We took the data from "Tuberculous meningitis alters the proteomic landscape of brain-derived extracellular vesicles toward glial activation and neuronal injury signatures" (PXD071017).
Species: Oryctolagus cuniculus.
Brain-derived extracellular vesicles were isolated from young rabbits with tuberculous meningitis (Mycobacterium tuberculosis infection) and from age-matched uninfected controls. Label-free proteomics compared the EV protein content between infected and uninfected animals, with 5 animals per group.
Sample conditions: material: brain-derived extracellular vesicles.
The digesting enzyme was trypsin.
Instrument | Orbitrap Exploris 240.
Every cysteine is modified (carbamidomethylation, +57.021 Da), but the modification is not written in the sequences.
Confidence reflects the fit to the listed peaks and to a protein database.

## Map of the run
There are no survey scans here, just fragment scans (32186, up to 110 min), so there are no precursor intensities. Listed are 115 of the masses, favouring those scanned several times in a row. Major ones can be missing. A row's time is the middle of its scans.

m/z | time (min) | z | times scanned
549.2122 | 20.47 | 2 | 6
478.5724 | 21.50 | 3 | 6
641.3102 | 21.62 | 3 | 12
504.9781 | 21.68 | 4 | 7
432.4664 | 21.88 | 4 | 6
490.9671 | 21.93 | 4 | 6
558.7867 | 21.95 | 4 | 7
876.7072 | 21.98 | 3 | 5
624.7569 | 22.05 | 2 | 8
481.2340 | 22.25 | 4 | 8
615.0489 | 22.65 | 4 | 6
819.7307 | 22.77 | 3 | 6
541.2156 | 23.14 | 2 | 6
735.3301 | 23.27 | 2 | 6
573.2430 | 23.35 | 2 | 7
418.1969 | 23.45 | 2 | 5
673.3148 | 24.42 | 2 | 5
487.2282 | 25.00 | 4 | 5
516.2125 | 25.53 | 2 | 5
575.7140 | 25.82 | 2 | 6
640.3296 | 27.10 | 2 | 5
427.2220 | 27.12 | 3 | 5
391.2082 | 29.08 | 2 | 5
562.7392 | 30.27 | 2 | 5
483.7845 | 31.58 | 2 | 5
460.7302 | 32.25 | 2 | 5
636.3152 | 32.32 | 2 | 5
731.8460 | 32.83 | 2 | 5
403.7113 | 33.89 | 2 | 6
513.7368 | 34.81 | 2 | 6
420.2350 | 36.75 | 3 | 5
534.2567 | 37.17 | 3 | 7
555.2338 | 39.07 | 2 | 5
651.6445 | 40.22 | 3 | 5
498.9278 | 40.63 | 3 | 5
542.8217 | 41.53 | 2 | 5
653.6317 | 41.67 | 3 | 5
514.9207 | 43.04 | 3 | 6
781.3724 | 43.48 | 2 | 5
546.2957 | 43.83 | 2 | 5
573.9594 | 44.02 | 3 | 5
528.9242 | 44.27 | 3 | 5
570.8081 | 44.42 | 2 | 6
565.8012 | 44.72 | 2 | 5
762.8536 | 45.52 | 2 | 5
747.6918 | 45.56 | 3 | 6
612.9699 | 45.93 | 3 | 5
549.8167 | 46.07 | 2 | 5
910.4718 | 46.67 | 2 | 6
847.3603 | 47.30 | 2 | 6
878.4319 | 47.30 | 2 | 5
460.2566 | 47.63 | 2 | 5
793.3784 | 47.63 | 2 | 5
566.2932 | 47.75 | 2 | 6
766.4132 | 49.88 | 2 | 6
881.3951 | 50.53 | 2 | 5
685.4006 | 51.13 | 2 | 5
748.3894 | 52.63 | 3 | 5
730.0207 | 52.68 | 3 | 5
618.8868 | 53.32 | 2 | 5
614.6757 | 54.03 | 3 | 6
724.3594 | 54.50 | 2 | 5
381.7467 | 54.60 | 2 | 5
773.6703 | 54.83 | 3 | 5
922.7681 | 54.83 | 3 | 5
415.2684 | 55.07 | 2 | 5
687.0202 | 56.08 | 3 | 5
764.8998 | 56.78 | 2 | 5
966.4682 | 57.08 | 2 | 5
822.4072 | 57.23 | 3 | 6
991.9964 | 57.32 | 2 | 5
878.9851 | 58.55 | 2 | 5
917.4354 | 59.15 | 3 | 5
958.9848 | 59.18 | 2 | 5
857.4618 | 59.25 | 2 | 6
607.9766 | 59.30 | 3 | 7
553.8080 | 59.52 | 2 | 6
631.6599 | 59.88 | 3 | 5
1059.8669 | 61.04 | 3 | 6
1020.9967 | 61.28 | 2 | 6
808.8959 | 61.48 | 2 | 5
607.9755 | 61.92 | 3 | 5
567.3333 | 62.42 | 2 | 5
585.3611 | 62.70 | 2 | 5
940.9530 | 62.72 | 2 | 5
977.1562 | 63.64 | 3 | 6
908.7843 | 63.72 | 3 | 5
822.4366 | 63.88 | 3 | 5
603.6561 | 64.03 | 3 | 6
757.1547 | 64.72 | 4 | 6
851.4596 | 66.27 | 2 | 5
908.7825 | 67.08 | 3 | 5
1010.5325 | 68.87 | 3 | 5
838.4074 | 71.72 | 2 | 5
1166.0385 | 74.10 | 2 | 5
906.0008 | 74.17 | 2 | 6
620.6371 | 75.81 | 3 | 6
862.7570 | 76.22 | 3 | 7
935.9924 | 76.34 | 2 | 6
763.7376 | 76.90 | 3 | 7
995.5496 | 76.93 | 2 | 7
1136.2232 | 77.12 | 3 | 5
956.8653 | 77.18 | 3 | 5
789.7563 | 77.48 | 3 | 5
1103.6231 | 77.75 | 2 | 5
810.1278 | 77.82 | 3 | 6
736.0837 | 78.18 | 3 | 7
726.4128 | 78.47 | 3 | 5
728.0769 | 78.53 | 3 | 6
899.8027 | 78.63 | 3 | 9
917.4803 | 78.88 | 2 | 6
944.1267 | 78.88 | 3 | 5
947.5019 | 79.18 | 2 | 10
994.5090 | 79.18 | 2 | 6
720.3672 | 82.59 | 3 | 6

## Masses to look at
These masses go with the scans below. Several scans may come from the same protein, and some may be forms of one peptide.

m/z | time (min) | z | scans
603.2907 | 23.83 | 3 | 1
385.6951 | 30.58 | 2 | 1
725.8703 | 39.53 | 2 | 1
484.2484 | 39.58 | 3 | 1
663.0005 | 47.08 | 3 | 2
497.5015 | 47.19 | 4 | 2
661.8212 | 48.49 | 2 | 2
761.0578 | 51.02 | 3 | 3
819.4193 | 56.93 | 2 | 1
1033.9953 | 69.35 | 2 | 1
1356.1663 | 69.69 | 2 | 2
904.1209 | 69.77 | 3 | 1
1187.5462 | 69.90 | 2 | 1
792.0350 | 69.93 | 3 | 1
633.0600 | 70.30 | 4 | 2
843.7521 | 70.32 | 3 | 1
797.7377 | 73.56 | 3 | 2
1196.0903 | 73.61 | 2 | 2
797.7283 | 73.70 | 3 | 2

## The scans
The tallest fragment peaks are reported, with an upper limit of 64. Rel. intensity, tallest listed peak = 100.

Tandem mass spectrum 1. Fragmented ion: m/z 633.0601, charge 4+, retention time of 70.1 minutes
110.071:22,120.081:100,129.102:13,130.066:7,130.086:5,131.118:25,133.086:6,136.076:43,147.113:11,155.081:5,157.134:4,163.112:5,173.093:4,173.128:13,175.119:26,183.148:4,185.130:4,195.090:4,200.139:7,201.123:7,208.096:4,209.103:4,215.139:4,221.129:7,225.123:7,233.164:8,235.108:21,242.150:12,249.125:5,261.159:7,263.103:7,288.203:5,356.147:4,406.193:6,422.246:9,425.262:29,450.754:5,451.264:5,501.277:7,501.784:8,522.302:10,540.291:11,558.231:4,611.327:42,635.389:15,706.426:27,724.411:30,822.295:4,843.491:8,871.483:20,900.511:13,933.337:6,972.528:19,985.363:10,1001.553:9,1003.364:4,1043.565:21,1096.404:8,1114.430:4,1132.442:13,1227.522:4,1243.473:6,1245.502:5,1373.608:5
Call: LQEGYDHGYYFIATFIADHIR
Confidence: almost certain
Annotated peaks: 175.12 -> y1 +R, 288.20 -> y2 +I, 425.26 -> y3 +H, 540.29 -> y4 +D, 611.33 -> y5 +A, 724.41 -> y6 +I, 871.48 -> y7 +F, 972.53 -> y8 +T, 1043.57 -> y9 +A, 242.15 -> b2 +LQ, 225.12 -> b2-17, 155.08 -> internal AT-18, 157.13 -> internal IA-28, 173.09 -> internal AT, 185.13 -> internal IA, 221.13 -> internal TF-28, 233.16 -> internal FI-28, 249.13 -> internal TF, 261.16 -> internal FI, 110.07 -> Imm-H, 120.08 -> Imm-F, 136.08 -> Imm-Y

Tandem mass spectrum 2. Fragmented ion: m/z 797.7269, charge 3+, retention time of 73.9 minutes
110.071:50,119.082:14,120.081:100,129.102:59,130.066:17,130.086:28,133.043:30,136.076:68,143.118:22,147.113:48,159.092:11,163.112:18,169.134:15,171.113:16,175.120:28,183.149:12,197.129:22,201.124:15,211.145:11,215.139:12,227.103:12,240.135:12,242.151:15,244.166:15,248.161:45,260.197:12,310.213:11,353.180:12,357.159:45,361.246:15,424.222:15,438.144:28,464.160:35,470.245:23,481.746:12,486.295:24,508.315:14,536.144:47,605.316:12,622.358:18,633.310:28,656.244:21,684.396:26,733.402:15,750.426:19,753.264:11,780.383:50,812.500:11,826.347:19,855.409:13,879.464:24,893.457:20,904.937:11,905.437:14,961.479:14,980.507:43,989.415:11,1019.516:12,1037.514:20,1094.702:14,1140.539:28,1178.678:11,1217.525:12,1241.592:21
Call: CPVLYFLSGLTCTEQNFITK
Confidence: almost certain
Annotated peaks: 147.11 -> y1 +K, 248.16 -> y2 +T, 361.25 -> y3 +I, 508.32 -> y4 +F, 622.36 -> y5 +N, 750.43 -> y6 +Q, 879.46 -> y7 +E, 1140.54 -> y9 +CT, 1241.59 -> y10 +T, 961.48 -> y16(2+), 357.16 -> b3 +CPV, 470.25 -> b4 +L, 633.31 -> b5 +Y, 780.38 -> b6 +F, 893.46 -> b7 +L, 980.51 -> b8 +S, 1037.51 -> b9 +G, 129.10 -> y1-18, 130.09 -> y1-17, 733.40 -> y6-17, 481.75 -> y8-18(2+), 1019.52 -> b9-18, 133.04 -> a1, 605.32 -> a5, 143.12 -> internal GL-28, 169.13 -> internal PV-28, 171.11 -> internal GL, 197.13 -> internal PV, 201.12 -> internal LS, 215.14 -> internal LT, 310.21 -> internal PVL, 424.22 -> internal LYF, 120.08 -> Imm-F, 136.08 -> Imm-Y
Another precursor seems to contribute: HGTECALGYLDLLEHVLVILQKPTPELK, charge 4, m/z 797.44; its peaks: 260.20 -> y2, 486.30 -> y4, 656.24 -> b6, 684.40 -> y6, 989.42 -> b9, 1217.53 -> b11

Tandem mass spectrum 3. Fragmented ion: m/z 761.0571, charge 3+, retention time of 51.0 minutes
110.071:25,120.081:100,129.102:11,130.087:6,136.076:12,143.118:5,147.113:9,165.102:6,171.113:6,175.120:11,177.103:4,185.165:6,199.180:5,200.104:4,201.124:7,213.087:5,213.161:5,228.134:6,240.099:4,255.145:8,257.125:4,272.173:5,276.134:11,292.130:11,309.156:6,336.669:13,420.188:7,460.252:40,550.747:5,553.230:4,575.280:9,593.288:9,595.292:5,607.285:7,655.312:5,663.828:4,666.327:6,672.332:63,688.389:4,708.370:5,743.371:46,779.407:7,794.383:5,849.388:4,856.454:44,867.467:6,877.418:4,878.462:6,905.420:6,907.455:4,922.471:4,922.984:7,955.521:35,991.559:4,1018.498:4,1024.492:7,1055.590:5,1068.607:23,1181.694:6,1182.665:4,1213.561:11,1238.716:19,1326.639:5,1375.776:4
Call: SGFQQAASEHGLIVIAPDTSPR
Confidence: almost certain
Annotated peaks: 175.12 -> y1 +R, 272.17 -> y2 +P, 460.25 -> y4 +TS, 575.28 -> y5 +D, 672.33 -> y6 +P, 336.67 -> y6(2+), 743.37 -> y7 +A, 856.45 -> y8 +I, 955.52 -> y9 +V, 1068.61 -> y10 +I, 1181.69 -> y11 +L, 1238.72 -> y12 +G, 1375.78 -> y13 +H, 688.39 -> y13(2+), 867.47 -> y17(2+), 292.13 -> b3 +SGF, 420.19 -> b4 +Q, 550.75 -> b11(2+), 1213.56 -> b12 +L, 607.29 -> b12(2+), 1326.64 -> b13 +I, 663.83 -> b13(2+), 255.15 -> y2-17, 655.31 -> y6-17, 922.98 -> y18-17(2+), 143.12 -> internal GL-28, 171.11 -> internal GL, 185.17 -> internal IV-28, 200.10 -> internal QA, 213.09 -> internal PD, 213.16 -> internal IV, 257.13 -> internal QQ, 276.13 -> internal FQ, 110.07 -> Imm-H, 120.08 -> Imm-F

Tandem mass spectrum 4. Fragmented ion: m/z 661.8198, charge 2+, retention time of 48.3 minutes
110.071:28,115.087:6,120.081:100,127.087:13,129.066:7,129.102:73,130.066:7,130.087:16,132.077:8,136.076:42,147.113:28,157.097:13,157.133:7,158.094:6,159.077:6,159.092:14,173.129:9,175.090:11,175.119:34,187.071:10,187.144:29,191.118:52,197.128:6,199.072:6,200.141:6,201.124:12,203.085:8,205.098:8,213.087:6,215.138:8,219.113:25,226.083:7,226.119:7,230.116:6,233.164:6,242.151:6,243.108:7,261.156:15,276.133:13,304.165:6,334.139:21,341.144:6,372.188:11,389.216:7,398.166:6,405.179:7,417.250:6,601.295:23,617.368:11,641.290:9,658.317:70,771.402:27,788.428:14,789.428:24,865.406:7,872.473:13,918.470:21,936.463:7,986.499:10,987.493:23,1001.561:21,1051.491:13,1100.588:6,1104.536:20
Call: AFGEFLGPDQNK
Confidence: almost certain
Annotated peaks: 147.11 -> y1 +K, 261.16 -> y2 +N, 389.22 -> y3 +Q, 601.30 -> y5 +PD, 658.32 -> y6 +G, 771.40 -> y7 +L, 918.47 -> y8 +F, 1104.54 -> y10 +GE, 219.11 -> b2 +AF, 276.13 -> b3 +G, 405.18 -> b4 +E, 129.10 -> y1-18, 130.09 -> y1-17, 372.19 -> y3-17, 641.29 -> y6-17, 191.12 -> a2, 159.08 -> internal GE-28, 187.07 -> internal GE, 205.10 -> internal FG, 213.09 -> internal PD, 243.11 -> internal QN, 334.14 -> internal FGE, 341.14 -> internal PDQ, 398.17 -> internal GPDQ, 120.08 -> Imm-F

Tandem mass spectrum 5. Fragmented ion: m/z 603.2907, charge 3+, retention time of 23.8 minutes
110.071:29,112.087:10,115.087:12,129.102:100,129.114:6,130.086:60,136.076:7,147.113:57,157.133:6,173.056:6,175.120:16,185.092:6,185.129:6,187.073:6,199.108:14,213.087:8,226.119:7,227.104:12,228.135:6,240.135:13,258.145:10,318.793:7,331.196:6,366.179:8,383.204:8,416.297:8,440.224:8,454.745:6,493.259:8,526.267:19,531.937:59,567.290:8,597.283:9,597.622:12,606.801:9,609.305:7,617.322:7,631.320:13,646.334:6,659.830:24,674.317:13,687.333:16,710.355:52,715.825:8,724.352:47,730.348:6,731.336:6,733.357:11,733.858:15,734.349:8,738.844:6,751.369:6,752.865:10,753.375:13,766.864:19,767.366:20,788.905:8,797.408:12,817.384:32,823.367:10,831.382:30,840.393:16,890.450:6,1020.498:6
Call: (+42.01)-GDPERPEAARPEQGEK
Confidence: highly likely
Annotated peaks: 147.11 -> y1 +K, 687.33 -> y6, 493.26 -> y9(2+) +AAR, 797.41 -> y14(2+), 531.94 -> y14(3+), 823.37 -> b7, 674.32 -> b12(2+), 766.86 -> b14(2+) +QG, 831.38 -> b15(2+) +E, 129.10 -> y1-18, 130.09 -> y1-17, 258.15 -> y2-18, 788.91 -> y14-17(2+), 187.07 -> a2, 597.28 -> precursor-18(3+), 597.62 -> precursor-17(3+), 383.20 -> internal PER, 609.31 -> internal PERPE, 112.09 -> Imm-R-17, 129.11 -> Imm-R, 767.37 -> b14(2+) 13C

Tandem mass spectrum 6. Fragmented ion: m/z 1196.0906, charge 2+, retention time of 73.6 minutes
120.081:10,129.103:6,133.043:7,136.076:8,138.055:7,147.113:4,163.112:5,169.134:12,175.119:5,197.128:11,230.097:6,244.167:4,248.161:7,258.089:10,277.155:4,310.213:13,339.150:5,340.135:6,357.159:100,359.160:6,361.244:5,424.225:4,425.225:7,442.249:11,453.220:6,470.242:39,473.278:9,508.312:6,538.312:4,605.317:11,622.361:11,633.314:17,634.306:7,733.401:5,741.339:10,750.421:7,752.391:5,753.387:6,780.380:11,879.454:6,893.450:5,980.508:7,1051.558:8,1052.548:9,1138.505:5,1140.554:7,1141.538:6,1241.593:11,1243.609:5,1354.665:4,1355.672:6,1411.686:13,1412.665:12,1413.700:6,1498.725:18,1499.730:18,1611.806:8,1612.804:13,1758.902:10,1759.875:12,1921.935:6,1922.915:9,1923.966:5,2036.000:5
The same neutral mass as scan 2, at another charge and at about the same time. Recurring here: that scan's y2, y3, y4, y5, y6, y7, y9 and y10.
Call: CPVLYFLSGLTCTEQNFITK
Confidence: almost certain
Annotated peaks: 147.11 -> y1 +K, 248.16 -> y2 +T, 361.24 -> y3 +I, 508.31 -> y4 +F, 622.36 -> y5 +N, 750.42 -> y6 +Q, 879.45 -> y7 +E, 1140.55 -> y9 +CT, 1241.59 -> y10 +T, 1354.67 -> y11 +L, 1498.73 -> y13 +SG, 1611.81 -> y14 +L, 1758.90 -> y15 +F, 1921.94 -> y16 +Y, 258.09 -> b2 +CP, 357.16 -> b3 +V, 470.24 -> b4 +L, 633.31 -> b5 +Y, 780.38 -> b6 +F, 893.45 -> b7 +L, 980.51 -> b8 +S, 1411.69 -> b12, 129.10 -> y1-18, 733.40 -> y6-17, 741.34 -> y13-17(2+), 339.15 -> b3-18, 133.04 -> a1, 230.10 -> a2, 442.25 -> a4, 605.32 -> a5, 169.13 -> internal PV-28, 197.13 -> internal PV, 277.16 -> internal LY, 310.21 -> internal PVL, 424.23 -> internal LYF, 473.28 -> internal PVLY, 120.08 -> Imm-F, 136.08 -> Imm-Y, 1355.67 -> y11 13C, 1499.73 -> y13 13C, 1612.80 -> y14 13C

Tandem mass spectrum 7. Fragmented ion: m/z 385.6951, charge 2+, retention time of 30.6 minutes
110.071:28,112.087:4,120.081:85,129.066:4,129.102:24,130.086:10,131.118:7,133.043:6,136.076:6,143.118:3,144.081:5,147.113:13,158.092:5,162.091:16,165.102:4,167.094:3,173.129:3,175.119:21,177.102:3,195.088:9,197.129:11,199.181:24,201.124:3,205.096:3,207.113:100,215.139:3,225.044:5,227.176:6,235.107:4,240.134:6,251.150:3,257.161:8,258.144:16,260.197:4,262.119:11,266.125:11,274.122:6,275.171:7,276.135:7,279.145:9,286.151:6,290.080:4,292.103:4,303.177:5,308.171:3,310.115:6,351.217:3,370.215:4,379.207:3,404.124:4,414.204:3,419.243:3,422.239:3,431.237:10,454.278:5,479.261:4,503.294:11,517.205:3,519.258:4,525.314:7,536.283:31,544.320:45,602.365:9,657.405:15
Call: SFGGFQK
Confidence: almost certain
Annotated peaks: 147.11 -> y1 +K, 275.17 -> y2 +Q, 422.24 -> y3 +F, 479.26 -> y4 +G, 240.13 -> y4(2+), 536.28 -> y5 +G, 235.11 -> b2 +SF, 129.10 -> y1-18, 130.09 -> y1-17, 257.16 -> y2-18, 258.14 -> y2-17, 519.26 -> y5-17, 274.12 -> b3-18, 207.11 -> a2, 177.10 -> internal FG-28, 205.10 -> internal FG, 262.12 -> internal FGG, 276.14 -> internal FQ, 120.08 -> Imm-F

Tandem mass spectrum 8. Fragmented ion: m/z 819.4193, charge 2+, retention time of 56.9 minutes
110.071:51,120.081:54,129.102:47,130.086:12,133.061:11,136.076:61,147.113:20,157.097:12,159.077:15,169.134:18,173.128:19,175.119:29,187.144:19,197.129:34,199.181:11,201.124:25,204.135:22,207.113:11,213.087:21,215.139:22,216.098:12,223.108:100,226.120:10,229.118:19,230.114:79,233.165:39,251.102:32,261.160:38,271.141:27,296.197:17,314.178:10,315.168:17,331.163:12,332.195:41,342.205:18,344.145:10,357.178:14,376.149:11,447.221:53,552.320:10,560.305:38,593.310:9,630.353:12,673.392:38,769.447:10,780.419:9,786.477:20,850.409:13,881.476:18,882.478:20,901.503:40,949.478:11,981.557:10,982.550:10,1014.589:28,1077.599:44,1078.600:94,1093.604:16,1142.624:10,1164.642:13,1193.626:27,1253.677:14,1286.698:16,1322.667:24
Call: SYTGSQLDILIDQGK
Confidence: almost certain
Annotated peaks: 147.11 -> y1 +K, 204.14 -> y2 +G, 332.20 -> y3 +Q, 447.22 -> y4 +D, 560.31 -> y5 +I, 673.39 -> y6 +L, 786.48 -> y7 +I, 901.50 -> y8 +D, 1014.59 -> y9 +L, 1286.70 -> y12 +GSQ, 251.10 -> b2 +SY, 129.10 -> y1-18, 130.09 -> y1-17, 315.17 -> y3-17, 769.45 -> y7-17, 223.11 -> a2, 342.21 -> internal LDI, 357.18 -> internal QLD, 136.08 -> Imm-Y

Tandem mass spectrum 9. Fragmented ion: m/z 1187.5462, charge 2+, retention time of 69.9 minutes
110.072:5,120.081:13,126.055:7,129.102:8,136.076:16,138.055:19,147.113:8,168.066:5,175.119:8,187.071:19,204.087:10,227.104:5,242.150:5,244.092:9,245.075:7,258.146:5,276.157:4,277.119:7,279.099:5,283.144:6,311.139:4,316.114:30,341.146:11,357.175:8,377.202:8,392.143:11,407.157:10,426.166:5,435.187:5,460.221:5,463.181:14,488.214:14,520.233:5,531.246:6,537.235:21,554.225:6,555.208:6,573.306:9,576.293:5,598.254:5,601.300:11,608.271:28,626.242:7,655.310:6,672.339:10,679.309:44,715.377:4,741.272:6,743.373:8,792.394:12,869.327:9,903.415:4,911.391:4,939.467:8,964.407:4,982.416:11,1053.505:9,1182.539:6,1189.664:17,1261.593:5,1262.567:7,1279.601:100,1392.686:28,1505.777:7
Call: ADEFYDQLLPENFIAACTEK
Confidence: almost certain
Annotated peaks: 147.11 -> y1 +K, 276.16 -> y2 +E, 377.20 -> y3 +T, 537.24 -> y4 +C, 608.27 -> y5 +A, 679.31 -> y6 +A, 792.39 -> y7 +I, 939.47 -> y8 +F, 1053.51 -> y9 +N, 1182.54 -> y10 +E, 1279.60 -> y11 +P, 1392.69 -> y12 +L, 1505.78 -> y13 +L, 187.07 -> b2 +AD, 316.11 -> b3 +E, 463.18 -> b4 +F, 626.24 -> b5 +Y, 741.27 -> b6 +D, 869.33 -> b7 +Q, 982.42 -> b8 +L, 129.10 -> y1-18, 258.15 -> y2-18, 1261.59 -> y11-18, 1262.57 -> y11-17, 964.41 -> b8-18, 435.19 -> a4, 598.25 -> a5, 227.10 -> internal PE, 242.15 -> internal QL, 244.09 -> internal DQ, 245.08 -> internal DE, 277.12 -> internal EF, 279.10 -> internal YD, 283.14 -> internal FY-28, 311.14 -> internal FY, 341.15 -> internal PEN, 357.18 -> internal DQL, 392.14 -> internal DEF, 407.16 -> internal YDQ, 426.17 -> internal FYD, 488.21 -> internal PENF, 554.23 -> internal FYDQ, 555.21 -> internal DEFY, 601.30 -> internal PENFI, 672.34 -> internal PENFIA, 120.08 -> Imm-F, 136.08 -> Imm-Y

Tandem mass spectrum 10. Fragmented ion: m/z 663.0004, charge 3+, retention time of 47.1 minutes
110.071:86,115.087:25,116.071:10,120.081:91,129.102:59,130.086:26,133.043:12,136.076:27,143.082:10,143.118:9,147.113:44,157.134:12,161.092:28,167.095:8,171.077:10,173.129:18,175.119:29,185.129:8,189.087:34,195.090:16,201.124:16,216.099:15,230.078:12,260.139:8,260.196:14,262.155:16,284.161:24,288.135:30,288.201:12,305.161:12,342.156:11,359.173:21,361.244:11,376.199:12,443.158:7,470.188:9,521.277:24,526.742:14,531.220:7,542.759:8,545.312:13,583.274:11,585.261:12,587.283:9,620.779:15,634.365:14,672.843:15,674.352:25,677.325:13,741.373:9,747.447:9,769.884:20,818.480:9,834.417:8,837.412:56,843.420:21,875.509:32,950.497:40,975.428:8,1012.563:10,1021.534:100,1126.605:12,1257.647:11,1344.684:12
Call: TSIFGHSMGGHGALICTLK
Confidence: almost certain
Annotated peaks: 147.11 -> y1 +K, 260.20 -> y2 +L, 361.24 -> y3 +T, 521.28 -> y4 +C, 634.37 -> y5 +I, 747.45 -> y6 +L, 818.48 -> y7 +A, 875.51 -> y8 +G, 1012.56 -> y9 +H, 1126.61 -> y11 +GG, 1257.65 -> y12 +M, 1344.68 -> y13 +S, 672.84 -> y13(2+), 741.37 -> y14(2+) +H, 769.88 -> y15(2+) +G, 843.42 -> y16(2+) +F, 189.09 -> b2 +TS, 975.43 -> b10, 585.26 -> b12(2+) +HG, 620.78 -> b13(2+) +A, 677.33 -> b14(2+) +L, 129.10 -> y1-18, 130.09 -> y1-17, 834.42 -> y16-18(2+), 171.08 -> b2-18, 284.16 -> b3-18, 161.09 -> a2, 157.13 -> internal AL-28, 167.10 -> internal GH-28, 173.13 -> internal SI-28, 185.13 -> internal AL, 195.09 -> internal GH, 201.12 -> internal SI, 342.16 -> internal FGH, 110.07 -> Imm-H, 120.08 -> Imm-F, 133.04 -> Imm-C(cam)

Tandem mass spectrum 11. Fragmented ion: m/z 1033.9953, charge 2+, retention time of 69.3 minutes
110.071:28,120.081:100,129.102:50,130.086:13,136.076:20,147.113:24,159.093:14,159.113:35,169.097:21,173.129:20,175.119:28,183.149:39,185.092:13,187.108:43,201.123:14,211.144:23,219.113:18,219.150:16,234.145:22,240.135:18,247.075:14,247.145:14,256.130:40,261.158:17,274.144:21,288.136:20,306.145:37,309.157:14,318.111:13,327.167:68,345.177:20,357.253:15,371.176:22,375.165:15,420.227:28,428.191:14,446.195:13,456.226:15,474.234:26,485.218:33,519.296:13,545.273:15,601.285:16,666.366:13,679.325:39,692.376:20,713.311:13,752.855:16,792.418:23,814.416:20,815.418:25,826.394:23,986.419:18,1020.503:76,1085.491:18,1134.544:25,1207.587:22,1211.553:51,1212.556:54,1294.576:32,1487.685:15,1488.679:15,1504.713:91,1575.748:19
Call: SVSAFAPICNPMLCVWSK
Confidence: almost certain
Annotated peaks: 147.11 -> y1 +K, 234.15 -> y2 +S, 420.23 -> y3 +W, 519.30 -> y4 +V, 679.33 -> y5 +C, 1020.50 -> y8 +PML, 1134.54 -> y9 +N, 1294.58 -> y10 +C, 1504.71 -> y12 +PI, 752.86 -> y12(2+), 1575.75 -> y13 +A, 187.11 -> b2 +SV, 274.14 -> b3 +S, 345.18 -> b4 +A, 129.10 -> y1-18, 130.09 -> y1-17, 1487.69 -> y12-17, 169.10 -> b2-18, 256.13 -> b3-18, 327.17 -> b4-18, 474.23 -> b5-18, 545.27 -> b6-18, 159.11 -> a2, 183.15 -> internal PI-28, 211.14 -> internal PI, 219.11 -> internal AF, 288.14 -> internal SAF-18, 306.15 -> internal SAF, 371.18 -> internal PIC, 456.23 -> internal NPML, 485.22 -> internal PICN, 601.29 -> internal PMLCV, 713.31 -> internal PICNPM, 120.08 -> Imm-F, 159.09 -> Imm-W, 1488.68 -> y12-17 13C

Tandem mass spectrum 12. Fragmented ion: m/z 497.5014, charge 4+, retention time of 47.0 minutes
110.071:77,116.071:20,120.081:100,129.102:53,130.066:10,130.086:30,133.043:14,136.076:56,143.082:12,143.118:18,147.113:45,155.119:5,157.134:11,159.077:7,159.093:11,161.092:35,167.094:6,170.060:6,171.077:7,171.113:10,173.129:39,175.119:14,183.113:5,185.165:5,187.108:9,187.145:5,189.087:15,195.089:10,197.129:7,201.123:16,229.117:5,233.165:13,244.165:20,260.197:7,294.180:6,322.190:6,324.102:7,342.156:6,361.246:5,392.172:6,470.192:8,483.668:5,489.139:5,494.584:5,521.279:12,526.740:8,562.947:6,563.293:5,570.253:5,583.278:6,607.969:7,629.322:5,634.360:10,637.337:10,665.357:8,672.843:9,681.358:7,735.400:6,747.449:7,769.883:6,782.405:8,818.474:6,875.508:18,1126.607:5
The same neutral mass as scan 10, at another charge and at about the same time. The peaks in common include scan 10's y4, y5, y6, y7, y8, y11, y13(2+) and y15(2+).
Call: TSIFGHSMGGHGALICTLK
Confidence: almost certain
Annotated peaks: 147.11 -> y1 +K, 260.20 -> y2 +L, 361.25 -> y3 +T, 521.28 -> y4 +C, 634.36 -> y5 +I, 747.45 -> y6 +L, 818.47 -> y7 +A, 875.51 -> y8 +G, 1126.61 -> y11 +GGH, 629.32 -> y12(2+) +M, 672.84 -> y13(2+) +S, 494.58 -> y14(3+) +H, 769.88 -> y15(2+) +G, 189.09 -> b2 +TS, 129.10 -> y1-18, 130.09 -> y1-17, 171.08 -> b2-18, 161.09 -> a2, 167.09 -> internal GH-28, 173.13 -> internal SI-28, 183.11 -> internal SI-18, 195.09 -> internal GH, 201.12 -> internal SI, 342.16 -> internal FGH, 110.07 -> Imm-H, 120.08 -> Imm-F, 133.04 -> Imm-C(cam)

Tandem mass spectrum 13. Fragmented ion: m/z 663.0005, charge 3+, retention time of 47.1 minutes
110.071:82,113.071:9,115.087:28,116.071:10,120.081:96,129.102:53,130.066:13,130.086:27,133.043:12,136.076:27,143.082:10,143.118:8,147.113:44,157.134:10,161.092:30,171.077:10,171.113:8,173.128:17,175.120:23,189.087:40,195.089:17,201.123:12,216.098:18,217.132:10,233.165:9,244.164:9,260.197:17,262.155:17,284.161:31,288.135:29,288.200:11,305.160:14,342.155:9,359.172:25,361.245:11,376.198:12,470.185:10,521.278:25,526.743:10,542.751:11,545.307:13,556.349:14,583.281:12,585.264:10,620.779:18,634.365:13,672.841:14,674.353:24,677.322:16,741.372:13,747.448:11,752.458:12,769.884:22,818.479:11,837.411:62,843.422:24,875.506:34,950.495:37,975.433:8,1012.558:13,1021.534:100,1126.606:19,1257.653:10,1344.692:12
The same precursor as scan 10 and at about the same time. Shared peaks include scan 10's y9, y11, y12, y13, y13(2+), y14(2+), y15(2+) and y16(2+).
Call: TSIFGHSMGGHGALICTLK
Confidence: almost certain
Annotated peaks: 147.11 -> y1 +K, 260.20 -> y2 +L, 361.25 -> y3 +T, 521.28 -> y4 +C, 634.37 -> y5 +I, 747.45 -> y6 +L, 818.48 -> y7 +A, 875.51 -> y8 +G, 1012.56 -> y9 +H, 1126.61 -> y11 +GG, 1257.65 -> y12 +M, 1344.69 -> y13 +S, 672.84 -> y13(2+), 741.37 -> y14(2+) +H, 769.88 -> y15(2+) +G, 843.42 -> y16(2+) +F, 189.09 -> b2 +TS, 975.43 -> b10, 585.26 -> b12(2+) +HG, 620.78 -> b13(2+) +A, 677.32 -> b14(2+) +L, 129.10 -> y1-18, 130.09 -> y1-17, 171.08 -> b2-18, 284.16 -> b3-18, 161.09 -> a2, 173.13 -> internal SI-28, 195.09 -> internal GH, 201.12 -> internal SI, 342.16 -> internal FGH, 110.07 -> Imm-H, 120.08 -> Imm-F, 133.04 -> Imm-C(cam)

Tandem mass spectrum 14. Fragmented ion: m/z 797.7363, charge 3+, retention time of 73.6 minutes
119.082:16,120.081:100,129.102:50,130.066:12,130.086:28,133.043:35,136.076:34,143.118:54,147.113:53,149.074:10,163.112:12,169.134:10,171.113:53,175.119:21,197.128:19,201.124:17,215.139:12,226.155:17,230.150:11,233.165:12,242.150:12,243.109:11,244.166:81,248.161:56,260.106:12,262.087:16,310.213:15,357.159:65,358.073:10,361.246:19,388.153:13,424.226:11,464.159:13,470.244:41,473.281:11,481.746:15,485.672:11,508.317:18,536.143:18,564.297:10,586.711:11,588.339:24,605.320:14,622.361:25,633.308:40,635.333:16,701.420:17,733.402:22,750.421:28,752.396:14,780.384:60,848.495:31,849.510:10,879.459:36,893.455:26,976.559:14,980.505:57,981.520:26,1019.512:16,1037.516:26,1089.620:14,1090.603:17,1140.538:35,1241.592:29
The same neutral mass as scan 6, at another charge and at about the same time. The peaks in common include that scan's y2, y3, y4, y5, y6, y7, y9 and y10.
Call: CPVLYFLSGLTCTEQNFITK
Confidence: highly likely
Annotated peaks: 147.11 -> y1 +K, 248.16 -> y2 +T, 361.25 -> y3 +I, 508.32 -> y4 +F, 622.36 -> y5 +N, 750.42 -> y6 +Q, 879.46 -> y7 +E, 1140.54 -> y9 +CT, 1241.59 -> y10 +T, 357.16 -> b3 +CPV, 470.24 -> b4 +L, 633.31 -> b5 +Y, 780.38 -> b6 +F, 893.46 -> b7 +L, 980.51 -> b8 +S, 1037.52 -> b9 +G, 129.10 -> y1-18, 130.09 -> y1-17, 230.15 -> y2-18, 733.40 -> y6-17, 481.75 -> y8-18(2+), 1019.51 -> b9-18, 133.04 -> a1, 143.12 -> internal GL-28, 169.13 -> internal PV-28, 171.11 -> internal GL, 197.13 -> internal PV, 201.12 -> internal LS, 215.14 -> internal LT, 243.11 -> internal QN, 262.09 -> internal TC, 310.21 -> internal PVL, 424.23 -> internal LYF, 473.28 -> internal PVLY, 120.08 -> Imm-F, 136.08 -> Imm-Y

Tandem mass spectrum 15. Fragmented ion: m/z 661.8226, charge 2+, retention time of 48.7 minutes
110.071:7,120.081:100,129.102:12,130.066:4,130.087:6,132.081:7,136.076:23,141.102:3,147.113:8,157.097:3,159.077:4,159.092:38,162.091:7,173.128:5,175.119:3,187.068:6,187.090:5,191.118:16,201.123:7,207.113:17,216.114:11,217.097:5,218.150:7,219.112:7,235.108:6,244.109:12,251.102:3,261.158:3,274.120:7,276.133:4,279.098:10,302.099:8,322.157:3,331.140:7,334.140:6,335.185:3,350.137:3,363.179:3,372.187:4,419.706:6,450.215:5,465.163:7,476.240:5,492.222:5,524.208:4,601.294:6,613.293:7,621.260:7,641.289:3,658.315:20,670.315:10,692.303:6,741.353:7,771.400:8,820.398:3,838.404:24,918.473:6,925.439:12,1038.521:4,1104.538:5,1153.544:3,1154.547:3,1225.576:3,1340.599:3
Same precursor as scan 4 and at about the same time. Recurring here: scan 4's b3, y1, y2, y5, y6, y7, y8 and y10.
Call: AFGEFLGPDQNK
Confidence: almost certain
Annotated peaks: 147.11 -> y1 +K, 261.16 -> y2 +N, 601.29 -> y5 +PDQ, 658.32 -> y6 +G, 771.40 -> y7 +L, 918.47 -> y8 +F, 1104.54 -> y10 +GE, 219.11 -> b2 +AF, 276.13 -> b3 +G, 129.10 -> y1-18, 130.09 -> y1-17, 372.19 -> y3-17, 641.29 -> y6-17, 191.12 -> a2, 334.14 -> internal FGE, 120.08 -> Imm-F

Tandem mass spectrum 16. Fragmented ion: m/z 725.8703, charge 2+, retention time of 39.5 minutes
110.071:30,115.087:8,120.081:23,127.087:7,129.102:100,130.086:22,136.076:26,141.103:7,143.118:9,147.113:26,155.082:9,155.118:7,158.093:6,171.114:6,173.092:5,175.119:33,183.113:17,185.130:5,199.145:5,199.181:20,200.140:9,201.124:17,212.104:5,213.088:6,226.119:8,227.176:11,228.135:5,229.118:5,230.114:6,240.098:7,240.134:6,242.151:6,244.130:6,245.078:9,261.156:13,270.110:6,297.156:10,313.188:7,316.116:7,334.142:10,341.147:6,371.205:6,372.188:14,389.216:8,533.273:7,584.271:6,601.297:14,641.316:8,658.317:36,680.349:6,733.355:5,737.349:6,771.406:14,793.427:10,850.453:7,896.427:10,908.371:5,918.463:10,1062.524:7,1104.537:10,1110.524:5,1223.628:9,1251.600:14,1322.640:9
Against scan 15, this peptide measures about 128.10 Da heavier. Shared peaks include that scan's y1, y2, y5, y6, y7, y8 and y10.
Call: KAFGEFLGPDQNK
Confidence: almost certain
Annotated peaks: 147.11 -> y1 +K, 261.16 -> y2 +N, 389.22 -> y3 +Q, 601.30 -> y5 +PD, 658.32 -> y6 +G, 771.41 -> y7 +L, 918.46 -> y8 +F, 1104.54 -> y10 +GE, 1251.60 -> y11 +F, 1322.64 -> y12 +A, 200.14 -> b2 +KA, 533.27 -> b5 +FGE, 680.35 -> b6 +F, 793.43 -> b7 +L, 850.45 -> b8 +G, 1062.52 -> b10 +PD, 129.10 -> y1-18, 130.09 -> y1-17, 244.13 -> y2-17, 371.21 -> y3-18, 372.19 -> y3-17, 584.27 -> y5-17, 183.11 -> b2-17, 270.11 -> internal GPD, 334.14 -> internal FGE, 341.15 -> internal PDQ, 120.08 -> Imm-F

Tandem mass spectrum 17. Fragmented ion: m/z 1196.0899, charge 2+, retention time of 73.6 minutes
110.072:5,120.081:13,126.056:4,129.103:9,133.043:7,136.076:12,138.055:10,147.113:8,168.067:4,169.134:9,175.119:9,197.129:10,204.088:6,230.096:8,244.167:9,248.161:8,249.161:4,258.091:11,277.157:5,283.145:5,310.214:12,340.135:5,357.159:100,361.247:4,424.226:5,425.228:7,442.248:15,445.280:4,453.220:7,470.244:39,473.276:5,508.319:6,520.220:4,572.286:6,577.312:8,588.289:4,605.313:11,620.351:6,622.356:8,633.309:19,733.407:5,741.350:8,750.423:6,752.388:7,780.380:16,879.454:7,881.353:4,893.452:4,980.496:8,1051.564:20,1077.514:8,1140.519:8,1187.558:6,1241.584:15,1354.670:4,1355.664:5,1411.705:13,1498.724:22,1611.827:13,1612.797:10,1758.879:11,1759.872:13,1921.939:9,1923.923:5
Same precursor as scan 6 and at about the same time. Shared peaks include scan 6's y6, y7, y10, y11, y13, y14, y15 and y16.
Call: CPVLYFLSGLTCTEQNFITK
Confidence: almost certain
Annotated peaks: 147.11 -> y1 +K, 248.16 -> y2 +T, 361.25 -> y3 +I, 508.32 -> y4 +F, 622.36 -> y5 +N, 750.42 -> y6 +Q, 879.45 -> y7 +E, 1241.58 -> y10 +TCT, 1354.67 -> y11 +L, 1411.71 -> y12 +G, 1498.72 -> y13 +S, 1611.83 -> y14 +L, 1758.88 -> y15 +F, 1921.94 -> y16 +Y, 258.09 -> b2 +CP, 357.16 -> b3 +V, 470.24 -> b4 +L, 633.31 -> b5 +Y, 780.38 -> b6 +F, 893.45 -> b7 +L, 980.50 -> b8 +S, 129.10 -> y1-18, 741.35 -> y13-17(2+), 133.04 -> a1, 230.10 -> a2, 442.25 -> a4, 605.31 -> a5, 169.13 -> internal PV-28, 197.13 -> internal PV, 249.16 -> internal LY-28, 277.16 -> internal LY, 310.21 -> internal PVL, 424.23 -> internal LYF, 473.28 -> internal PVLY, 120.08 -> Imm-F, 136.08 -> Imm-Y, 1355.66 -> y11 13C, 1759.87 -> y15 13C

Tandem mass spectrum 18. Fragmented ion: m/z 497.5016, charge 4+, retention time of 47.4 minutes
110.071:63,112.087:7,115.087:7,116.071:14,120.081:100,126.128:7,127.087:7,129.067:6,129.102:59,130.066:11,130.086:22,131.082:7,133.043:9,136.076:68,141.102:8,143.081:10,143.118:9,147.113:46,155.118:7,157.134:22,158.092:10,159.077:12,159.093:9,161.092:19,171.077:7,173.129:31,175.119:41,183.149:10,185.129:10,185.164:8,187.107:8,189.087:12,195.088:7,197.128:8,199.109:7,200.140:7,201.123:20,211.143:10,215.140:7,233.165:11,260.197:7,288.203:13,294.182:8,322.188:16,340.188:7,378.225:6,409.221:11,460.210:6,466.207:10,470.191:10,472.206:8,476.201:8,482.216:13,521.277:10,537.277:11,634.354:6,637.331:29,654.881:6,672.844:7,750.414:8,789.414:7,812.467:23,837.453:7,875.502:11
Same precursor as scan 12 and at about the same time. The peaks in common include that scan's b2, y1, y2, y4, y5, y8 and y13(2+).
Call: TSIFGHSMGGHGALICTLK
Confidence: highly likely
Annotated peaks: 147.11 -> y1 +K, 260.20 -> y2 +L, 521.28 -> y4 +CT, 634.35 -> y5 +I, 875.50 -> y8 +GAL, 672.84 -> y13(2+), 189.09 -> b2 +TS, 129.10 -> y1-18, 130.09 -> y1-17, 171.08 -> b2-18, 161.09 -> a2, 110.07 -> Imm-H, 120.08 -> Imm-F, 133.04 -> Imm-C(cam)

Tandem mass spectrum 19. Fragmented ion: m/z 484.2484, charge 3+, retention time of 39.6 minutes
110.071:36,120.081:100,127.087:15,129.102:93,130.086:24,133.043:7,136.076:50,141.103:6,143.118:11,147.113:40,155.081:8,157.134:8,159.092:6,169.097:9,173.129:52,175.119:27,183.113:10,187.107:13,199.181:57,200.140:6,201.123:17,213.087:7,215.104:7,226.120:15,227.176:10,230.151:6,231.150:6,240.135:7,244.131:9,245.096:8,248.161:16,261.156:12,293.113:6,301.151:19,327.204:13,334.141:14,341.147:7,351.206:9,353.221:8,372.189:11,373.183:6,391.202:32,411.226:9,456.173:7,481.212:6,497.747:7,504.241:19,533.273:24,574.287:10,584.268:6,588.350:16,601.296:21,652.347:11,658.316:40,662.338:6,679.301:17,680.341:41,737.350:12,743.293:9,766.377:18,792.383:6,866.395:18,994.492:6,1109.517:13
Same neutral mass as scan 16, in a different charge state and at about the same time. The peaks in common include scan 16's b2, b5, b6, y1, y2, y5 and y6.
Call: KAFGEFLGPDQNK
Confidence: almost certain
Annotated peaks: 147.11 -> y1 +K, 261.16 -> y2 +N, 504.24 -> y4 +DQ, 601.30 -> y5 +P, 301.15 -> y5(2+), 658.32 -> y6 +G, 200.14 -> b2 +KA, 533.27 -> b5 +FGE, 680.34 -> b6 +F, 129.10 -> y1-18, 130.09 -> y1-17, 244.13 -> y2-17, 372.19 -> y3-17, 584.27 -> y5-17, 183.11 -> b2-17, 652.35 -> a6, 334.14 -> internal FGE, 341.15 -> internal PDQ, 481.21 -> internal FGEF, 120.08 -> Imm-F
Another precursor seems to contribute: IIIDKEYYYTK, charge 3, m/z 483.59; its peaks: 227.18 -> b2, 248.16 -> y2, 411.23 -> y3, 574.29 -> y4, 737.35 -> y5, 866.40 -> y6, 994.49 -> y7, 1109.52 -> y8

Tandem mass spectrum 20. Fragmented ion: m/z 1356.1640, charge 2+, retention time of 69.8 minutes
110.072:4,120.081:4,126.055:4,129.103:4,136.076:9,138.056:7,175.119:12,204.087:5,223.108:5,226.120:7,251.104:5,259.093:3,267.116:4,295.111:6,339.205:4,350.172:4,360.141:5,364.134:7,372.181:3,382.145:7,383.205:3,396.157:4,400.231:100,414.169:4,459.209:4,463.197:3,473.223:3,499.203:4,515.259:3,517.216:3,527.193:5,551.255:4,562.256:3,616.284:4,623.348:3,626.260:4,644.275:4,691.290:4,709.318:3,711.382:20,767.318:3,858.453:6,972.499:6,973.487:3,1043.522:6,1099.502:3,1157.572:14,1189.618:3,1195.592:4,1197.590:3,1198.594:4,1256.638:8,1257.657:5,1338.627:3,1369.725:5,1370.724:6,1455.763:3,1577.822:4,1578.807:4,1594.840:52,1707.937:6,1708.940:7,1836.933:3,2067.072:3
Call: MYSYVTEELPQLVNANFPVDPQR as its M+1 isotope
Confidence: almost certain
Annotated peaks: 175.12 -> y1 +R, 400.23 -> y3 +PQ, 515.26 -> y4 +D, 711.38 -> y6 +PV, 858.45 -> y7 +F, 972.50 -> y8 +N, 1043.52 -> y9 +A, 1157.57 -> y10 +N, 1256.64 -> y11 +V, 1369.73 -> y12 +L, 1594.84 -> y14 +PQ, 1707.94 -> y15 +L, 2067.07 -> y18 +TEE, 295.11 -> b2 +MY, 382.15 -> b3 +S, 644.28 -> b5 +YV, 383.21 -> y3-17, 1577.82 -> y14-17, 364.13 -> b3-18, 527.19 -> b4-18, 626.26 -> b5-18, 267.12 -> a2, 616.28 -> a5, 223.11 -> internal YS-28, 226.12 -> internal PQ, 251.10 -> internal YS, 259.09 -> internal EE, 339.21 -> internal LPQ, 350.17 -> internal SYV, 360.14 -> internal TEE, 396.16 -> internal YSY-18, 414.17 -> internal YSY, 459.21 -> internal VTEE, 473.22 -> internal TEEL, 120.08 -> Imm-F, 136.08 -> Imm-Y, 1370.72 -> y12 13C, 1708.94 -> y15 13C

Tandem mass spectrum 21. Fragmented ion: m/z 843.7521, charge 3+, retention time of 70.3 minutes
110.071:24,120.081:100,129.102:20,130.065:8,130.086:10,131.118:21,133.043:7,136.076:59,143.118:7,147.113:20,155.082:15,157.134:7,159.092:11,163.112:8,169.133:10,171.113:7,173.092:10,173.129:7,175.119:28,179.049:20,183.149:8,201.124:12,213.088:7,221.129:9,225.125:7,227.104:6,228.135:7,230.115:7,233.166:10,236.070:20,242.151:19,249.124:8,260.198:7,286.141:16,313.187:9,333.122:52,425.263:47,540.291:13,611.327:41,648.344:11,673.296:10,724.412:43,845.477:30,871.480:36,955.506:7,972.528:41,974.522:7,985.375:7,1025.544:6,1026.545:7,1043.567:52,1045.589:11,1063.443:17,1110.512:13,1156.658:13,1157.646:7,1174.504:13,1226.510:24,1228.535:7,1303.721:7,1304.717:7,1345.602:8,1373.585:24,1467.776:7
Same neutral mass as scan 1, in a different charge state and at about the same time. The peaks in common include that scan's y1, y3, y4, y5, y6, y7, y8 and y9.
Call: LQEGYDHGYYFIATFIADHIR
Confidence: highly likely
Annotated peaks: 175.12 -> y1 +R, 425.26 -> y3 +HI, 540.29 -> y4 +D, 611.33 -> y5 +A, 724.41 -> y6 +I, 871.48 -> y7 +F, 972.53 -> y8 +T, 1043.57 -> y9 +A, 1156.66 -> y10 +I, 1303.72 -> y11 +F, 242.15 -> b2 +LQ, 1063.44 -> b9, 1226.51 -> b10 +Y, 1373.59 -> b11 +F, 955.51 -> y8-17, 1026.55 -> y9-17, 225.13 -> b2-17, 155.08 -> internal AT-18, 173.09 -> internal AT, 221.13 -> internal TF-28, 249.12 -> internal TF, 110.07 -> Imm-H, 120.08 -> Imm-F, 136.08 -> Imm-Y, 1304.72 -> y11 13C

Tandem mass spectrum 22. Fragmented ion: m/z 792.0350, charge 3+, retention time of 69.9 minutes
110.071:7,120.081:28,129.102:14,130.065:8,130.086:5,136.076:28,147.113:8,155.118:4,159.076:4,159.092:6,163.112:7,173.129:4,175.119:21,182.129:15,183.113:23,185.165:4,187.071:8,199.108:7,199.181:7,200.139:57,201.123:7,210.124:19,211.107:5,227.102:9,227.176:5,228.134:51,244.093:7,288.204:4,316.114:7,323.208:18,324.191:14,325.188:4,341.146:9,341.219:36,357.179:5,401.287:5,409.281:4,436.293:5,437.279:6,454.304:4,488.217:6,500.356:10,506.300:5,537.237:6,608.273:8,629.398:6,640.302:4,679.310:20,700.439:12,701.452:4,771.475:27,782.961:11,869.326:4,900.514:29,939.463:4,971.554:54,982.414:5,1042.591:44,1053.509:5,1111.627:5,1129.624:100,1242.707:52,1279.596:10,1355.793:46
The same neutral mass as scan 9, in a different charge state and at about the same time. Shared peaks include scan 9's b8, y1, y4, y5, y6, y8, y9 and y11.
Call: ADEFYDQLLPENFIAACTEK
Confidence: almost certain
Annotated peaks: 147.11 -> y1 +K, 537.24 -> y4 +CTE, 608.27 -> y5 +A, 679.31 -> y6 +A, 939.46 -> y8 +FI, 1053.51 -> y9 +N, 1279.60 -> y11 +PE, 640.30 -> y11(2+), 187.07 -> b2 +AD, 316.11 -> b3 +E, 869.33 -> b7, 982.41 -> b8 +L, 129.10 -> y1-18, 130.09 -> y1-17, 159.08 -> a2, 120.08 -> Imm-F, 136.08 -> Imm-Y
Another precursor seems to contribute: QVLLSAAEAAEVILR, charge 2, m/z 791.96; its peaks: 175.12 -> y1, 228.13 -> b2, 288.20 -> y2, 341.22 -> b3, 401.29 -> y3, 454.30 -> b4, 500.36 -> y4, 629.40 -> y5, 700.44 -> y6, 771.48 -> y7, 900.51 -> y8, 971.55 -> y9, 1042.59 -> y10, 1129.62 -> y11, 1242.71 -> y12, 1355.79 -> y13

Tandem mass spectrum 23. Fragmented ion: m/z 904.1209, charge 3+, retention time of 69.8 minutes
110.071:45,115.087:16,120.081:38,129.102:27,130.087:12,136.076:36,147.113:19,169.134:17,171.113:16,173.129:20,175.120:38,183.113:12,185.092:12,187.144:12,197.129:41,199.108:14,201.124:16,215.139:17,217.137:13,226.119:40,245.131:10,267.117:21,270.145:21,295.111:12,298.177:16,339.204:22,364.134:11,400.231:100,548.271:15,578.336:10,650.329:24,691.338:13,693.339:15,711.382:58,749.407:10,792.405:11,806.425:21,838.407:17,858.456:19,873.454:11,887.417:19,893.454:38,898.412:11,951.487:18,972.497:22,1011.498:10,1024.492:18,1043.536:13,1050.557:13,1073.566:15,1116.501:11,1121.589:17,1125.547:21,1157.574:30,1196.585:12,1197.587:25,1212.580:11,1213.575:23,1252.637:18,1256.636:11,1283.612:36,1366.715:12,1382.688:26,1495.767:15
Call: MYSYVTEELPQLVNANFPVDPQR
Confidence: highly likely
Annotated peaks: 175.12 -> y1 +R, 400.23 -> y3 +PQ, 711.38 -> y6 +PVD, 858.46 -> y7 +F, 972.50 -> y8 +N, 1043.54 -> y9 +A, 1157.57 -> y10 +N, 1256.64 -> y11 +V, 749.41 -> y13(2+) +QL, 295.11 -> b2 +MY, 1116.50 -> b9, 364.13 -> b3-18, 267.12 -> a2, 339.20 -> internal LPQ, 120.08 -> Imm-F, 136.08 -> Imm-Y
Another precursor seems to contribute: LTTPTYGDLNHLVSATMSGVTTCLR, charge 3, m/z 903.45; its peaks: 215.14 -> b2, 650.33 -> y5, 806.43 -> y7, 893.45 -> y8, 1024.49 -> y9, 1125.55 -> y10, 1196.59 -> y11, 1283.61 -> y12, 1382.69 -> y13, 1495.77 -> y14

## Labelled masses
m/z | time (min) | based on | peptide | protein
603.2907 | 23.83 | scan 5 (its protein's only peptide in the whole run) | (+42.01)-GDPERPEAARPEQGEK | RRM2B (rests on one peptide)
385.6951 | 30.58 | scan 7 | SFGGFQK | ESD
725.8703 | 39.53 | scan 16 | KAFGEFLGPDQNK | ESD
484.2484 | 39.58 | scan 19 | KAFGEFLGPDQNK | ESD
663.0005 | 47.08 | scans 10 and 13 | TSIFGHSMGGHGALICTLK | ESD
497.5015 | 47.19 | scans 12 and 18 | TSIFGHSMGGHGALICTLK | ESD
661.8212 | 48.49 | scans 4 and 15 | AFGEFLGPDQNK | ESD
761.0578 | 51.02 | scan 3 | SGFQQAASEHGLIVIAPDTSPR | ESD
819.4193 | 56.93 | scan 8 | SYTGSQLDILIDQGK | ESD
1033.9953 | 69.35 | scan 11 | SVSAFAPICNPMLCVWSK | ESD
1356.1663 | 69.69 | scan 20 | MYSYVTEELPQLVNANFPVDPQR as its M+1 isotope | ESD
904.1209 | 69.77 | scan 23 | MYSYVTEELPQLVNANFPVDPQR | ESD
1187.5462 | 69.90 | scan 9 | ADEFYDQLLPENFIAACTEK | ESD
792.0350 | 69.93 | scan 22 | ADEFYDQLLPENFIAACTEK | ESD
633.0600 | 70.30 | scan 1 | LQEGYDHGYYFIATFIADHIR | ESD
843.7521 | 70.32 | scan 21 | LQEGYDHGYYFIATFIADHIR | ESD
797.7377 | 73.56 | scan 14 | CPVLYFLSGLTCTEQNFITK | ESD
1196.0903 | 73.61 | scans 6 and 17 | CPVLYFLSGLTCTEQNFITK | ESD
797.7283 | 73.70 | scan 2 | CPVLYFLSGLTCTEQNFITK | ESD

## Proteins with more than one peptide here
- Scans 1, 2, 3, 4, 6, 7, 8, 9, 10, 11, 12, 13, 14, 15, 16, 17, 18, 19, 20, 21, 22 and 23: 11 peptides of S-formylglutathione hydrolase (ESD, A0A5F9CIR3). These scans cover residues 77-83, 111-152, 186-227, 234-264, 276-310 and 318-338 of its 346 residues.